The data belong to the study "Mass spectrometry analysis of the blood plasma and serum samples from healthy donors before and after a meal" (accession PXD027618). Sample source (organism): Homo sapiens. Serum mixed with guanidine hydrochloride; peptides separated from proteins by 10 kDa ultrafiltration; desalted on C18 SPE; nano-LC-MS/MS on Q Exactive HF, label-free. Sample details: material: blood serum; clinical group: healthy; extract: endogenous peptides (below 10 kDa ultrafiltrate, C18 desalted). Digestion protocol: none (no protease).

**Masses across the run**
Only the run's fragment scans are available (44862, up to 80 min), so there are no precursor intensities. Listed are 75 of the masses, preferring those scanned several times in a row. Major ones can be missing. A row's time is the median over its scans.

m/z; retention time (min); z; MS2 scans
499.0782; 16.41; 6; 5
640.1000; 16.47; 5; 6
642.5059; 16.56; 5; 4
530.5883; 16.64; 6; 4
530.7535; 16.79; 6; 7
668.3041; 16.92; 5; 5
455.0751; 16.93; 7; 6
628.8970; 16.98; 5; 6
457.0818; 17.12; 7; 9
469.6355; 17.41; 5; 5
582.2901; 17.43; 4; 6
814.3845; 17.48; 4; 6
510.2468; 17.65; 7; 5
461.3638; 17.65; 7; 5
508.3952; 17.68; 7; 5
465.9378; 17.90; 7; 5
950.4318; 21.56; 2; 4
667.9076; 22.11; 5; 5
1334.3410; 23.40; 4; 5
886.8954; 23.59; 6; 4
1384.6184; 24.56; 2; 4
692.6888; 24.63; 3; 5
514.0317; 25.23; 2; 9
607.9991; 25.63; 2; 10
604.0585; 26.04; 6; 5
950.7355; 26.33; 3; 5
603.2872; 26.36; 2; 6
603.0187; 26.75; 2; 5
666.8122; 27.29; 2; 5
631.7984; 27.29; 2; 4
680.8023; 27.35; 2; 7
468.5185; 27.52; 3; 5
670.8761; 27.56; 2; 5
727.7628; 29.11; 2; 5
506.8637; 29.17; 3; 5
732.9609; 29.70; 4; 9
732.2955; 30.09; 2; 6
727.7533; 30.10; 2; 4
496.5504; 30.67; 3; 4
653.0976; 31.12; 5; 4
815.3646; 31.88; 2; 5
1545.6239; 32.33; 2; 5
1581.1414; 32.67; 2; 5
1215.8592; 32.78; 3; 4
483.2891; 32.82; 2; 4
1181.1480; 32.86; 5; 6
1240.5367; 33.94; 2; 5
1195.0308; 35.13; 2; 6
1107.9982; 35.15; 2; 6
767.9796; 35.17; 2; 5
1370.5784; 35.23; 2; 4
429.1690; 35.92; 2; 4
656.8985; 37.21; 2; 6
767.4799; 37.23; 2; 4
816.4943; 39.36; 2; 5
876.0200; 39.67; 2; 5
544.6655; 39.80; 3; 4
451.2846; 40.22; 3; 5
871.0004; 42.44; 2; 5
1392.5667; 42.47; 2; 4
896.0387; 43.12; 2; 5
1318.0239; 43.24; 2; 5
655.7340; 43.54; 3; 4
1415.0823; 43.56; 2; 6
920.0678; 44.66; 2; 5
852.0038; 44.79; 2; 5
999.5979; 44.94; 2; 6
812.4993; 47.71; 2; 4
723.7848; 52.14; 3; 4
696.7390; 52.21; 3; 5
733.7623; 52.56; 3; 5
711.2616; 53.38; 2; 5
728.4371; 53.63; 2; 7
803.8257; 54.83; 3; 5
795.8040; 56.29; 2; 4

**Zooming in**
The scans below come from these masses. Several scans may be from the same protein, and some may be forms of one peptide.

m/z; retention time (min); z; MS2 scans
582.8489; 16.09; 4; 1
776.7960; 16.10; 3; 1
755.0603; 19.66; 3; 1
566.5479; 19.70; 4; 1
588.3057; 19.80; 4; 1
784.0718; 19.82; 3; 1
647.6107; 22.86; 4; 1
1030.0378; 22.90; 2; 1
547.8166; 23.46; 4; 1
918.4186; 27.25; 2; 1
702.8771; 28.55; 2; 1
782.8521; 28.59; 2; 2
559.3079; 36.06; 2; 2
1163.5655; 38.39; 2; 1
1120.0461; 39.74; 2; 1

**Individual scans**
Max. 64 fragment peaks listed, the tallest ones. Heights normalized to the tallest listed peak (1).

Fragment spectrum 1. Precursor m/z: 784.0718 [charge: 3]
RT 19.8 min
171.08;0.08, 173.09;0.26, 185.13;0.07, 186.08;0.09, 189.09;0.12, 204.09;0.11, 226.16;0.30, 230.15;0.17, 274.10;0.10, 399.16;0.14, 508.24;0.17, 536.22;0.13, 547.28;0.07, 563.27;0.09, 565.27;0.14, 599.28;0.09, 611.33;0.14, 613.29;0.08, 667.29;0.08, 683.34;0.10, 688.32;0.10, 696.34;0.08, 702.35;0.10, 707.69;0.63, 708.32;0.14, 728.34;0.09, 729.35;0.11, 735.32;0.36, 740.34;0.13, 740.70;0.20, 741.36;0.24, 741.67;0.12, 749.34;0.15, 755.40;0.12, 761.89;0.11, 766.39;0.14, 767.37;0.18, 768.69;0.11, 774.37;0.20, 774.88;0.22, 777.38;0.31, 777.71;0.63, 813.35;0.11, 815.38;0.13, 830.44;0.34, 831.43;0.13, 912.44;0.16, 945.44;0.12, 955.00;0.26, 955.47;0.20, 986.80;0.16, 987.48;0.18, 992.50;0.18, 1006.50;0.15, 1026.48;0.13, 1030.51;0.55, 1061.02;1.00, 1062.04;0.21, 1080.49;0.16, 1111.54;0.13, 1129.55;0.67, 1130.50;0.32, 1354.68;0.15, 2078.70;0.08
ID: KTPDGNKSPAPKPSDLRPGDVSS
How sure: 0.90
From: Caldesmon (CALD1, Q05682)
Peaks accounted for:
- b2, 230.15
- y10-NH3 2+, 508.24
- b11 2+, 547.28
- y11 2+, 565.27
- int PDGNKS, 599.28
- b12 2+, 611.33
- b6, 613.29
- y22 3+, 741.36
- y15 2+, 761.89
- y8, 830.44
- y9, 945.44
- y19 2+, 955.00
- y21 2+, 1061.02
- y22 2+, 1111.54
- y11, 1129.55
- y13, 1354.68

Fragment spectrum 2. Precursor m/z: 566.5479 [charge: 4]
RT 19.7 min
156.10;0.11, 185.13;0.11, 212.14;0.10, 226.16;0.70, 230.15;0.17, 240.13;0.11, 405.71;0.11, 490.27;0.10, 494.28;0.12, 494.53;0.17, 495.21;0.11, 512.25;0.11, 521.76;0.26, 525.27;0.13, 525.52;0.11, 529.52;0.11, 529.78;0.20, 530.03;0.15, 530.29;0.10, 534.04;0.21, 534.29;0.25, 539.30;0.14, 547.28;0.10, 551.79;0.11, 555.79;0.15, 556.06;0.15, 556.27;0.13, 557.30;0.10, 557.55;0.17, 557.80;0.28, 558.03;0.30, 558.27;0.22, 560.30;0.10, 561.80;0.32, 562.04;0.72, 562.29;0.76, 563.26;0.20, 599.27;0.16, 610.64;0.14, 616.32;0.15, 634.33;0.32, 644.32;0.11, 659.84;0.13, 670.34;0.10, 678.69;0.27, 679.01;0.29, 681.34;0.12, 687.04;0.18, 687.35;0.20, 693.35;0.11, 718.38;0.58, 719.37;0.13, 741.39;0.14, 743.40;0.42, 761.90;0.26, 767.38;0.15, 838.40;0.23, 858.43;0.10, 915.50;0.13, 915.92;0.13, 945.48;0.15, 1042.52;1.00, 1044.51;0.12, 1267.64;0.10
Compared with scan 1, the neutral mass is about 87.03 Da lighter. Recurring here: scan 1's b2 and b11 2+. Moved by the same mass, divided by the ion's charge: scan 1's y8 to 743.40 (y7 here), y9 to 858.43 (y8 here), y11 to 1042.52 (y10 here), y11 2+ to 521.76 (y10 2+ here), y13 to 1267.64 (y12 here).
ID: KTPDGNKSPAPKPSDLRPGDVS
How sure: 0.90
From: Caldesmon (CALD1, Q05682)
Peaks accounted for:
- b2-H2O, 212.14
- int PK, 226.16
- b2, 230.15
- b8-H2O 2+, 405.71
- y10 2+, 521.76
- b11 2+, 547.28
- prec-H2O 4+, 562.04
- prec-NH3 4+, 562.29
- int PDGNKS, 599.27
- y12 2+, 634.33
- y20 3+, 678.69
- y14 2+, 718.38
- b7, 741.39
- y7, 743.40
- y15 2+, 761.90
- y8, 858.43
- y9, 945.48
- y10, 1042.52
- y12, 1267.64

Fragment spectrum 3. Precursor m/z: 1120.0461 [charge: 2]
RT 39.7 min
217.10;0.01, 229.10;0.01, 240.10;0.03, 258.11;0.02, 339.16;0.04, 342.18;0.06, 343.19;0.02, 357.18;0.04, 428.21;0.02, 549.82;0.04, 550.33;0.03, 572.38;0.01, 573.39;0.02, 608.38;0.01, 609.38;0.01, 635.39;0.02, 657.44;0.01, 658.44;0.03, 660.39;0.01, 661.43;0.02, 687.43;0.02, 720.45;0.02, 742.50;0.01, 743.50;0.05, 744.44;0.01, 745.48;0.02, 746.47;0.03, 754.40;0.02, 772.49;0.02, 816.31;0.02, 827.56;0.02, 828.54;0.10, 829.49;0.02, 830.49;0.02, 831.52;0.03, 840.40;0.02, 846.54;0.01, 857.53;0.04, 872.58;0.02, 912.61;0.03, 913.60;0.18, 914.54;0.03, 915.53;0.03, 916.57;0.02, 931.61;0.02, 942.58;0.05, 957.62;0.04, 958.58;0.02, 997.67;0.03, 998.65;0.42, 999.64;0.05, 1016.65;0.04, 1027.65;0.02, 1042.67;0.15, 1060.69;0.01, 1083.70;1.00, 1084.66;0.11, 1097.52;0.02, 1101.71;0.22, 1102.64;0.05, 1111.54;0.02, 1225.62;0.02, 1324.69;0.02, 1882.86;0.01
ID: [Acetyl]-AGSVADSDAVVKLDDGHLNNSL
How sure: 0.90
From: Galectin-related protein (LGALSL, Q3ZCW2)
Peaks accounted for:
- b3-H2O, 240.10
- b3, 258.11
- b4-H2O, 339.16
- b4, 357.18
- b5, 428.21
- b17 2+, 840.40
- y10, 1097.52
- prec-NH3 2+, 1111.54
- y11, 1225.62
- y12, 1324.69

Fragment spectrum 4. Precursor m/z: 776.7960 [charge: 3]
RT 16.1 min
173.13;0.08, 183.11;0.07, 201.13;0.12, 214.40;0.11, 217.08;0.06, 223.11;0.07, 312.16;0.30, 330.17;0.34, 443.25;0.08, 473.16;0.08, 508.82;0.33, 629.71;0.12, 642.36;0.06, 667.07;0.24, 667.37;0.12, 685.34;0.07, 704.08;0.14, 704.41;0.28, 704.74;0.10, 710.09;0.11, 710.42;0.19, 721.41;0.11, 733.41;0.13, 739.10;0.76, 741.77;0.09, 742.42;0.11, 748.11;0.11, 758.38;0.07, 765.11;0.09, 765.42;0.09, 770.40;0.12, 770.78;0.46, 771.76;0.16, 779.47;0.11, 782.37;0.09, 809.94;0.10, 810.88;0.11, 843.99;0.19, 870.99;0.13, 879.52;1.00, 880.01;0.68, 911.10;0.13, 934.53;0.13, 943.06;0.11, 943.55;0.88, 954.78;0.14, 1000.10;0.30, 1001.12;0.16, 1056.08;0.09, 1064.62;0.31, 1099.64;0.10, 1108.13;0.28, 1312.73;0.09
ID: ISELKAEAVKKDRRKKLTQS
How sure: 0.90
From: Insulin-like growth factor-binding protein 5 (IGFBP5, P24593)
Peaks accounted for:
- a2, 173.13
- b2-H2O, 183.11
- b2, 201.13
- y2-NH3, 217.08
- b3-H2O, 312.16
- b3, 330.17
- b4, 443.25
- y8 2+, 508.82
- y17 3+, 667.07
- y6, 704.41
- y19 3+, 739.10
- prec-H2O 3+, 770.78
- y13 2+, 779.47
- y14 2+, 843.99
- y15-NH3 2+, 870.99
- y15 2+, 879.52
- y16 2+, 943.55
- y17 2+, 1000.10
- y18 2+, 1064.62
- y19-NH3 2+, 1099.64
- y19 2+, 1108.13
- b12, 1312.73

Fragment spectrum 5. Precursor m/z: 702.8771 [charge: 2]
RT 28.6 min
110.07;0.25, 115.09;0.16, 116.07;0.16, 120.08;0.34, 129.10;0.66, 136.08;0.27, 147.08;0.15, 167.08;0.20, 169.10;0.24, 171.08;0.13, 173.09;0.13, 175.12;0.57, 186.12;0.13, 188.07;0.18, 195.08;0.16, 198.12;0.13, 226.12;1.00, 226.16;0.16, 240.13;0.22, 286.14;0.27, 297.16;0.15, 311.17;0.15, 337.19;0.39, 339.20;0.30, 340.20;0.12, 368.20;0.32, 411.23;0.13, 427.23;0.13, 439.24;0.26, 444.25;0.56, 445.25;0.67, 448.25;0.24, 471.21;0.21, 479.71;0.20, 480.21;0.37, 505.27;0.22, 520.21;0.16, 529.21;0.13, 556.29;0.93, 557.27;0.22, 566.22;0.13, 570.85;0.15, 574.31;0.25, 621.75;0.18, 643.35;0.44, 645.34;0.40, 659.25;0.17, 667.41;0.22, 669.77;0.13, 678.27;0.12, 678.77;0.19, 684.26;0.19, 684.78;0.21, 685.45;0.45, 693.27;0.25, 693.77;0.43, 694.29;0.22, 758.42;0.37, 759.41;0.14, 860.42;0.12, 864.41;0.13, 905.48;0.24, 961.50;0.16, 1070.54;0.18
ID: APAAGSSPQPLAVAAP
How sure: 0.65
Peaks accounted for:
- y1, 116.07
- b2, 169.10
- b3, 240.13
- b4, 311.17
- y4-H2O, 339.20
- b5, 368.20
- b10, 864.41

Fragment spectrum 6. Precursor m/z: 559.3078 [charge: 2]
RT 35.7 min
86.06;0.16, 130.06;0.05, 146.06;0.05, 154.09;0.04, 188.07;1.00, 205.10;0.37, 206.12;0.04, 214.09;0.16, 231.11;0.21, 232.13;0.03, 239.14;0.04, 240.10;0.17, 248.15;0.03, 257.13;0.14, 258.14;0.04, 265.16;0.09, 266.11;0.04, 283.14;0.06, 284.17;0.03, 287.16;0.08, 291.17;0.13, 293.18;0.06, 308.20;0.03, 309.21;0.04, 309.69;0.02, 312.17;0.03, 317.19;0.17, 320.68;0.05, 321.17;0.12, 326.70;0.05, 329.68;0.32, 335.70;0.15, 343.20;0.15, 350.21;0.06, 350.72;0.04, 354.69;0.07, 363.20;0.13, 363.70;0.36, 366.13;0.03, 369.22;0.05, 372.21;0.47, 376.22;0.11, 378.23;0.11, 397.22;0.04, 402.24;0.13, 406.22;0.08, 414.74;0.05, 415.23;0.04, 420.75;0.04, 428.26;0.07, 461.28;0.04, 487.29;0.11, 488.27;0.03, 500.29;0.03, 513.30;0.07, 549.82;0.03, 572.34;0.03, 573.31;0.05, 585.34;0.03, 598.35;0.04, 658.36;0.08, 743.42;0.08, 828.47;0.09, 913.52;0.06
ID: not identified

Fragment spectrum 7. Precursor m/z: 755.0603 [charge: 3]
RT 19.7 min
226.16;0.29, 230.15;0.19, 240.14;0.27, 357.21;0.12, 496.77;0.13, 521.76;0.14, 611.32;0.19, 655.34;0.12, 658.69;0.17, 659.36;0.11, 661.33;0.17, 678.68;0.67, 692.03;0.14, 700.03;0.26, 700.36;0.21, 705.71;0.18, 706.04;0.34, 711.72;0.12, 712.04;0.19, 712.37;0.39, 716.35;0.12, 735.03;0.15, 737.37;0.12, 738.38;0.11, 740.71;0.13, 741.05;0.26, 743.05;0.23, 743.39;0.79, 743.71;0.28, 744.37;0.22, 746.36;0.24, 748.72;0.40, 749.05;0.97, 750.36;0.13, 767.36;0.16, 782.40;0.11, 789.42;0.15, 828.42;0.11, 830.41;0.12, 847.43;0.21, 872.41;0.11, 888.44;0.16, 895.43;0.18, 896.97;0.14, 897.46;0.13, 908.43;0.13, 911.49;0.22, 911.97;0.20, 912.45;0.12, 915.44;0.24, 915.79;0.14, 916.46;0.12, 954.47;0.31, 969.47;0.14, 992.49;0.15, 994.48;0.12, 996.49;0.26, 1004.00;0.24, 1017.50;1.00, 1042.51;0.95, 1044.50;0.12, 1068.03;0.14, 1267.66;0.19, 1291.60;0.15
The same neutral mass as scan 2, in a different charge state and at about the same time. Shared peaks include that scan's b2, y7, y10, y10 2+ and y12.
ID: KTPDGNKSPAPKPSDLRPGDVS
How sure: 0.90
From: Caldesmon (CALD1, Q05682)
Peaks accounted for:
- b2, 230.15
- y10 2+, 521.76
- b12 2+, 611.32
- y13-NH3 2+, 661.33
- y7, 743.39
- prec-H2O 3+, 749.05
- b8, 828.42
- b9-NH3, 908.43
- y18 2+, 911.49
- b10, 996.49
- y20 2+, 1017.50
- y10, 1042.51
- y21 2+, 1068.03
- y12, 1267.66

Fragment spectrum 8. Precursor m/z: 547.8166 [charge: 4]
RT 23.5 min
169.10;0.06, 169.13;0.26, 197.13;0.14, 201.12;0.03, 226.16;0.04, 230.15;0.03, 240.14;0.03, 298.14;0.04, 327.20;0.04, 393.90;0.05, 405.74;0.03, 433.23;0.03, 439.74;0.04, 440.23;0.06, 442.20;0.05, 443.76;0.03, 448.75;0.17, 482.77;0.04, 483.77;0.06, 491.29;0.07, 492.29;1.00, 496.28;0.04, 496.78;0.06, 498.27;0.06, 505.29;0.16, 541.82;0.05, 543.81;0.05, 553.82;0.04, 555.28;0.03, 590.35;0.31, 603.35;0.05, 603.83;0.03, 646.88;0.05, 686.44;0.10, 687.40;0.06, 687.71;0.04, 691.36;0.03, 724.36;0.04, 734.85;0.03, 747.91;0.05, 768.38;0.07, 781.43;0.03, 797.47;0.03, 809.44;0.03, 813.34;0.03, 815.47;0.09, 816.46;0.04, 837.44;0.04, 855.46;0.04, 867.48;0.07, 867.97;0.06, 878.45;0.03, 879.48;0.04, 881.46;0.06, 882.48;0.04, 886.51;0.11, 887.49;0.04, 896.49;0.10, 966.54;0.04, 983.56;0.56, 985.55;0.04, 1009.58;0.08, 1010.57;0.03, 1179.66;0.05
ID: KPTKPAASDLPVPAEGVRNIK
How sure: 0.99
From: Caldesmon (CALD1, Q05682)
Peaks accounted for:
- int PA, 169.10
- int PV-CO, 169.13
- int PV, 197.13
- b2, 226.16
- int PAA, 240.14
- int PAE, 298.14
- b3, 327.20
- y11 3+, 393.90
- b9-H2O 2+, 439.74
- b9-NH3 2+, 440.23
- int PAASD, 442.20
- y8 2+, 443.76
- b9 2+, 448.75
- y9-NH3 2+, 483.77
- y9 2+, 492.29
- b10-H2O 2+, 496.28
- b10-NH3 2+, 496.78
- b10 2+, 505.29
- y10 2+, 541.82
- b11 2+, 553.82
- y11 2+, 590.35
- b12 2+, 603.35
- y12 2+, 646.88
- y6, 686.44
- b14 2+, 687.40
- y14 2+, 747.91
- y7-H2O, 797.47
- y7, 815.47
- y17 2+, 867.48
- y8, 886.51
- b9, 896.49
- y9-NH3, 966.54
- y9, 983.56
- b10, 1009.58

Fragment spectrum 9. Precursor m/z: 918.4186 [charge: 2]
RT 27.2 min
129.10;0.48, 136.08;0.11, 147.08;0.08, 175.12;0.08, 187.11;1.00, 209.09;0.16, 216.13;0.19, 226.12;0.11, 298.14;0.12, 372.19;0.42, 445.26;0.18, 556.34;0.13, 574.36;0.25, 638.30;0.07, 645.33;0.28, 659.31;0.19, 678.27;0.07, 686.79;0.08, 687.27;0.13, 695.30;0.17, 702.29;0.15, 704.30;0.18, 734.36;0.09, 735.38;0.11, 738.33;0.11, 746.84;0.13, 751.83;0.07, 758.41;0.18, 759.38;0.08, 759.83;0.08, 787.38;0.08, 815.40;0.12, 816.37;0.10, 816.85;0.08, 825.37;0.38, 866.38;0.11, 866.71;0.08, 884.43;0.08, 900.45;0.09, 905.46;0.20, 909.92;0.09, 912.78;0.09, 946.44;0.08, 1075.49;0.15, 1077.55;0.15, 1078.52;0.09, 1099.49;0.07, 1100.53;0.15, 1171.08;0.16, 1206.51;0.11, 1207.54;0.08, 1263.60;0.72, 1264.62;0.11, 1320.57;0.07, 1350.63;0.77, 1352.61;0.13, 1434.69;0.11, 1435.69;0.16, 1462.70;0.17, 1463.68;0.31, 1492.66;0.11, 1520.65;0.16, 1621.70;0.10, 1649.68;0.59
ID: DRSGKDGVMEMNSIEPA
How sure: 0.99
From: Solute carrier family 2, facilitated glucose transporter member 3 (SLC2A3, P11169)
Peaks accounted for:
- y2, 187.11
- y3-H2O, 298.14
- b6, 659.31
- b13-H2O 2+, 695.30
- b13 2+, 704.30
- b14-H2O 2+, 751.83
- b8, 815.40
- b15-NH3 2+, 816.85
- b15 2+, 825.37
- b9, 946.44
- b10, 1075.49
- b11, 1206.51
- b12, 1320.57

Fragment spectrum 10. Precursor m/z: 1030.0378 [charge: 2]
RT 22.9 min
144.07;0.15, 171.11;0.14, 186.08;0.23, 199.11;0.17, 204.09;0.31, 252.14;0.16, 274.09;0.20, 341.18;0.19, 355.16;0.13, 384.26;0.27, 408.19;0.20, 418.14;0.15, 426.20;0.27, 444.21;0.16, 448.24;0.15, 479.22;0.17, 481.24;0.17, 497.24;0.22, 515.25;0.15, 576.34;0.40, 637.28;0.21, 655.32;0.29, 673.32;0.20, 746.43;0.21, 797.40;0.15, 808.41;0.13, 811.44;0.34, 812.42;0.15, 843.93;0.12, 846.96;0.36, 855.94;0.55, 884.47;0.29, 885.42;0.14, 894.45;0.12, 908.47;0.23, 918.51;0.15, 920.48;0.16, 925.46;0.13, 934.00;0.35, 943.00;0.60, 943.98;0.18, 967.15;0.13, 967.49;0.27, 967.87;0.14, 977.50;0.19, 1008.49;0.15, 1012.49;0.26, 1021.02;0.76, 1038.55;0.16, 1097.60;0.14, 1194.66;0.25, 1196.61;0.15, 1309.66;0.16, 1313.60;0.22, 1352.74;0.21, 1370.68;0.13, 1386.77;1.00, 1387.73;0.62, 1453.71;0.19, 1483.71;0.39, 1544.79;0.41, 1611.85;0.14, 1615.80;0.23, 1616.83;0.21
ID: SSPTAAGTPNKETAGLKVGVSS
How sure: 0.99
From: Caldesmon (CALD1, Q05682)
Peaks accounted for:
- int GL, 171.11
- int PT, 199.11
- int PTAA, 341.18
- b4-H2O, 355.16
- int KVGV, 384.26
- b5-H2O, 426.20
- b5, 444.21
- y5, 448.24
- b6-H2O, 497.24
- b6, 515.25
- y6, 576.34
- b8-H2O, 655.32
- b8, 673.32
- y8, 746.43
- b18-H2O 2+, 846.96
- b18 2+, 855.94
- b19 2+, 884.47
- y10, 918.51
- b20 2+, 934.00
- y20 2+, 943.00
- b21 2+, 977.50
- b11, 1012.49
- prec-H2O 2+, 1021.02
- b15, 1370.68
- y14, 1386.77
- b17, 1611.85

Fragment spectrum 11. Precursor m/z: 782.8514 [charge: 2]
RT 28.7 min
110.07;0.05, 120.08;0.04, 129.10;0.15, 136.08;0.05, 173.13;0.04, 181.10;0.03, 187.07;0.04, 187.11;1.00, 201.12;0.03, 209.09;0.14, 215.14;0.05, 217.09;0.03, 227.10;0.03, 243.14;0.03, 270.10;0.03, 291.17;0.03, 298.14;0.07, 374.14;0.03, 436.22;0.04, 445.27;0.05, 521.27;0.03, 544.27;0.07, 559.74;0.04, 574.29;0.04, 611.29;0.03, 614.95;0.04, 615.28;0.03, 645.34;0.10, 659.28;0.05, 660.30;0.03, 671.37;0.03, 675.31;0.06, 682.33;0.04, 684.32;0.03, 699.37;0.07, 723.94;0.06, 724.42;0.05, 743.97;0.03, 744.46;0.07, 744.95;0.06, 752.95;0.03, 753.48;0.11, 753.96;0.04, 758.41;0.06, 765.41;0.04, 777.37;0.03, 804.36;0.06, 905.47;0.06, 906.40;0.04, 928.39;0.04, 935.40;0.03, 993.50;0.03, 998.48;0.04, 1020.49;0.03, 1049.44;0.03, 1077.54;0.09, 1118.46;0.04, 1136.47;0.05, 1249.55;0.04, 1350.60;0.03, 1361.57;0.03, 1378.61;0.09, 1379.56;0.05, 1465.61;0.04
Relative to scan 9, this peptide measures about 271.13 Da lighter. Recurring here: that scan's y2. Moved by the same mass: scan 9's b8 to 544.27 (b6 here), b9 to 675.31 (b7 here), b10 to 804.36 (b8 here), b12 to 1049.44 (b10 here).
ID: SGKDGVMEMNSIEPA
How sure: 0.99
From: Solute carrier family 2, facilitated glucose transporter member 3 (SLC2A3, P11169)
Peaks accounted for:
- int SI-CO, 173.13
- y2, 187.11
- int SI, 201.12
- int EP-H2O, 209.09
- int IE-CO, 215.14
- int EP, 227.10
- int IE, 243.14
- y3-H2O, 298.14
- b6, 544.27
- b11-H2O 2+, 559.74
- b7, 675.31
- b8, 804.36
- b9, 935.40
- b10, 1049.44
- b11-H2O, 1118.46
- b11, 1136.47
- b12, 1249.55
- a13, 1350.60
- b13-NH3, 1361.57
- b13, 1378.61

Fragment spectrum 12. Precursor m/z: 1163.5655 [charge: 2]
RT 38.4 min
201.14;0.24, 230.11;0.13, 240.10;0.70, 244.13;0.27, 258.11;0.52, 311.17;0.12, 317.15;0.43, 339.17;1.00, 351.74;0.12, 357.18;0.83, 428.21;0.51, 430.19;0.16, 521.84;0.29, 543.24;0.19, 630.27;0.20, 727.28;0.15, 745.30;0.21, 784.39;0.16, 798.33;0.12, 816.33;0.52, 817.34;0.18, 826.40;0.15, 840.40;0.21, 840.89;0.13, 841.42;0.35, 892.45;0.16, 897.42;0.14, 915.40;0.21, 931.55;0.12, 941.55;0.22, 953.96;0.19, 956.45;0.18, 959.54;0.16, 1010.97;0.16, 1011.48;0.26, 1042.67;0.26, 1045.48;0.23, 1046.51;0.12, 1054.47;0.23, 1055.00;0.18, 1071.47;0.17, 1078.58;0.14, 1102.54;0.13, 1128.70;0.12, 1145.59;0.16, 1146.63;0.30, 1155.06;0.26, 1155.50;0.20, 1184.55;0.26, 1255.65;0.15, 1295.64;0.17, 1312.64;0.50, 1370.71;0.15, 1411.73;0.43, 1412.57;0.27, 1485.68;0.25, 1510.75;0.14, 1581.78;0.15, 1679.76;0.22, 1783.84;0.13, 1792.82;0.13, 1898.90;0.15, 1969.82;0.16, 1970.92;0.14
Against scan 3, the neutral mass is about 87.04 Da heavier. The peaks in common include that scan's b3, b4, b5 and b17 2+. Shifted by that mass: that scan's y10 to 1184.55 (y11 here), y11 to 1312.64 (y12 here), y12 to 1411.73 (y13 here).
ID: [Acetyl]-AGSVADSDAVVKLDDGHLNNSLS
How sure: 0.99
From: Galectin-related protein (LGALSL, Q3ZCW2)
Peaks accounted for:
- a3, 230.11
- b3-H2O, 240.10
- b3, 258.11
- b4-H2O, 339.17
- b4, 357.18
- b5, 428.21
- b6, 543.24
- b7, 630.27
- b8-H2O, 727.28
- b8, 745.30
- y7, 784.39
- b9-H2O, 798.33
- b9, 816.33
- b17 2+, 840.40
- y8, 841.42
- y17 2+, 892.45
- b10, 915.40
- b19 2+, 953.96
- y9, 956.45
- b20 2+, 1010.97
- b20 2+ iso1, 1011.48
- b21-H2O 2+, 1045.48
- y10, 1071.47
- b22-NH3 2+, 1102.54
- prec-NH3 2+, 1155.06
- y11, 1184.55
- b13, 1255.65
- y12-NH3, 1295.64
- y12, 1312.64
- y13, 1411.73
- b15, 1485.68
- b17, 1679.76
- y18, 1898.90

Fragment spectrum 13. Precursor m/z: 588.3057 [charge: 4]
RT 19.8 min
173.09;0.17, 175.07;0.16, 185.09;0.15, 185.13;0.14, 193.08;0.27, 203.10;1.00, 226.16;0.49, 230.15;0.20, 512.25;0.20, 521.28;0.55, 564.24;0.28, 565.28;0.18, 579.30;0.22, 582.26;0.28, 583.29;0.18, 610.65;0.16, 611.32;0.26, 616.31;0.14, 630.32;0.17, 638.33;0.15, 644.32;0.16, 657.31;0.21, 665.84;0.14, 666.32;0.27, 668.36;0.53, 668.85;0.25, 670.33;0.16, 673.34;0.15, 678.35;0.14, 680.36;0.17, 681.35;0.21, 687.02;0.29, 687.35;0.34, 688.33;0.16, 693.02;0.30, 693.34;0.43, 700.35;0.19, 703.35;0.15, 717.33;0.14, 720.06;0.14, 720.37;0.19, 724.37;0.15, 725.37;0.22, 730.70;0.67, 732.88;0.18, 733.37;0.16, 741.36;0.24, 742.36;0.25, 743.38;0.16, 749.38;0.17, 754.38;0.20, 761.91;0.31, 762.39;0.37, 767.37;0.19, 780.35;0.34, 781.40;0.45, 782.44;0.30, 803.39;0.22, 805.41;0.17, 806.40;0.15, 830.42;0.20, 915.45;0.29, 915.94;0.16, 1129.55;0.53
Same neutral mass as scan 1, in a different charge state and at about the same time. Shared peaks include scan 1's b2, b12 2+, y8, y11, y11 2+, y15 2+ and y22 3+.
ID: KTPDGNKSPAPKPSDLRPGDVSS
How sure: 0.90
From: Caldesmon (CALD1, Q05682)
Peaks accounted for:
- y2-H2O, 175.07
- y2, 193.08
- b2, 230.15
- y11 2+, 565.28
- b12 2+, 611.32
- y13-H2O 2+, 668.85
- b20 3+, 687.02
- b7-NH3, 724.37
- y22 3+, 741.36
- y15 2+, 761.91
- y16 2+, 805.41
- y8, 830.42
- y11, 1129.55

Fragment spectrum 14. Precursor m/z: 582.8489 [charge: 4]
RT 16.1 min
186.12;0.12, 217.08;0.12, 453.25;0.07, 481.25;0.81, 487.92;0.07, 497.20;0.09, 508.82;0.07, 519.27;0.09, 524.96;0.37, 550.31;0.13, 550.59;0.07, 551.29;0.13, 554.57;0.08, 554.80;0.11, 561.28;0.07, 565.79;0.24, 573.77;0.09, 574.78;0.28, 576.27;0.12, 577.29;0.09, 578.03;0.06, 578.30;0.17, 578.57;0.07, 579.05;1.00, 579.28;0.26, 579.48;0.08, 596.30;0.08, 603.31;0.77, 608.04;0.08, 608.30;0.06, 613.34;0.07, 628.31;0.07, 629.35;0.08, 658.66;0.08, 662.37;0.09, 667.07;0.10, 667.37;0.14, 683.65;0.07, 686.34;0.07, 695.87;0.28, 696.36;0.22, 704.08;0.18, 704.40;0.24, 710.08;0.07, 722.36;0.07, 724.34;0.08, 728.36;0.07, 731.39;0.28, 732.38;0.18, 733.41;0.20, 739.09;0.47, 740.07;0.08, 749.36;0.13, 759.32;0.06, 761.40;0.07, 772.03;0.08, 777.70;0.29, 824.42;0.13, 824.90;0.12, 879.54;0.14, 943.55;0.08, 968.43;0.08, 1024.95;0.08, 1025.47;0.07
The same neutral mass as scan 4, at another charge and at about the same time. The peaks in common include scan 4's y8 2+, y15 2+, y16 2+, y17 3+ and y19 3+.
ID: ISELKAEAVKKDRRKKLTQS
How sure: 0.90
From: Insulin-like growth factor-binding protein 5 (IGFBP5, P24593)
Peaks accounted for:
- y2-NH3, 217.08
- y8 2+, 508.82
- y19 4+, 554.57
- y17 3+, 667.07
- y18 3+, 710.08
- y19 3+, 739.09
- y15 2+, 879.54
- y16 2+, 943.55

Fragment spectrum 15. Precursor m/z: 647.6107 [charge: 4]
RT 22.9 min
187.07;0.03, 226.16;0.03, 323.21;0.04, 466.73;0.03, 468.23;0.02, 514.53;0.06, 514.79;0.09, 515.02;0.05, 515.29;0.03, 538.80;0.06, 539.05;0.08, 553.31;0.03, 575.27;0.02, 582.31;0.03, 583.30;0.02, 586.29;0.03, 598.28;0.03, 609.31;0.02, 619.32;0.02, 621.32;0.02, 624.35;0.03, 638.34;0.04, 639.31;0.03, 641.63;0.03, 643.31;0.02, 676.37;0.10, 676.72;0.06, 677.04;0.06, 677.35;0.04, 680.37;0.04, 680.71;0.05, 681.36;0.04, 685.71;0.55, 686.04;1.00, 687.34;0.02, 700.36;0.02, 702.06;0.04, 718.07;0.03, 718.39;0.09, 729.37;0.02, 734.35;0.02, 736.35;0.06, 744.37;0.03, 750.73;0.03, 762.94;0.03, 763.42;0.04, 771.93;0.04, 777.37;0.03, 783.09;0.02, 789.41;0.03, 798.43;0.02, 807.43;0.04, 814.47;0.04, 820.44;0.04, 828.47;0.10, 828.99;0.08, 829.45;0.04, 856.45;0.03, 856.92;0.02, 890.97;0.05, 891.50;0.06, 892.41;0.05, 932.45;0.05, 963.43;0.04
ID: KINEPPKPAPRQVSLPVTKSTDNA
How sure: 0.90
From: Disabled homolog 2 (DAB2, P98082)
Peaks accounted for:
- y2-NH3, 187.07
- y9 2+, 466.73
- b4-NH3, 468.23
- b5, 582.31
- y13 2+, 680.37
- y7, 736.35
- b14-H2O 2+, 762.94
- b14-NH3 2+, 763.42
- b14 2+, 771.93
- y15-NH3 2+, 798.43
- y23 3+, 820.44
- b15 2+, 828.47
- y17 2+, 890.97
- y9, 932.45

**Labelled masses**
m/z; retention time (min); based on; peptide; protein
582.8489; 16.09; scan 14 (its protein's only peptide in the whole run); ISELKAEAVKKDRRKKLTQS; IGFBP5 (rests on one peptide)
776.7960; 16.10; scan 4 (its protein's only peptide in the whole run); ISELKAEAVKKDRRKKLTQS; IGFBP5 (rests on one peptide)
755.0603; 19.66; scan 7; KTPDGNKSPAPKPSDLRPGDVS; CALD1
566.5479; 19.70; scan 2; KTPDGNKSPAPKPSDLRPGDVS; CALD1
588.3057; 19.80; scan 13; KTPDGNKSPAPKPSDLRPGDVSS; CALD1
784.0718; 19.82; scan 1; KTPDGNKSPAPKPSDLRPGDVSS; CALD1
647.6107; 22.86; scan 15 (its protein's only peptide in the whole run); KINEPPKPAPRQVSLPVTKSTDNA; DAB2 (rests on one peptide)
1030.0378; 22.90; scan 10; SSPTAAGTPNKETAGLKVGVSS; CALD1
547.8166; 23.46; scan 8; KPTKPAASDLPVPAEGVRNIK; CALD1
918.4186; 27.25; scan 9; DRSGKDGVMEMNSIEPA; SLC2A3
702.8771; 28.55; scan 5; APAAGSSPQPLAVAAP (uncertain); -
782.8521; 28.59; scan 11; SGKDGVMEMNSIEPA; SLC2A3
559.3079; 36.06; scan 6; unlabelled; -
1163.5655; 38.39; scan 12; [Acetyl]-AGSVADSDAVVKLDDGHLNNSLS; LGALSL
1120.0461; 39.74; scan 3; [Acetyl]-AGSVADSDAVVKLDDGHLNNSL; LGALSL

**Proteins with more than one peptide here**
- Scans 1, 2, 7, 8, 10 and 13: 4 peptides of Caldesmon (CALD1, Q05682). These scans cover residues 693-713, 723-744 and 752-774 of its 793 residues.
- Scans 3 and 12: 2 peptides of Galectin-related protein (LGALSL, Q3ZCW2). These scans cover residues 2-24 of its 172 residues.
- Scans 9 and 11: 2 peptides of Solute carrier family 2, facilitated glucose transporter member 3 (SLC2A3, P11169). These scans cover residues 473-489 of its 496 residues.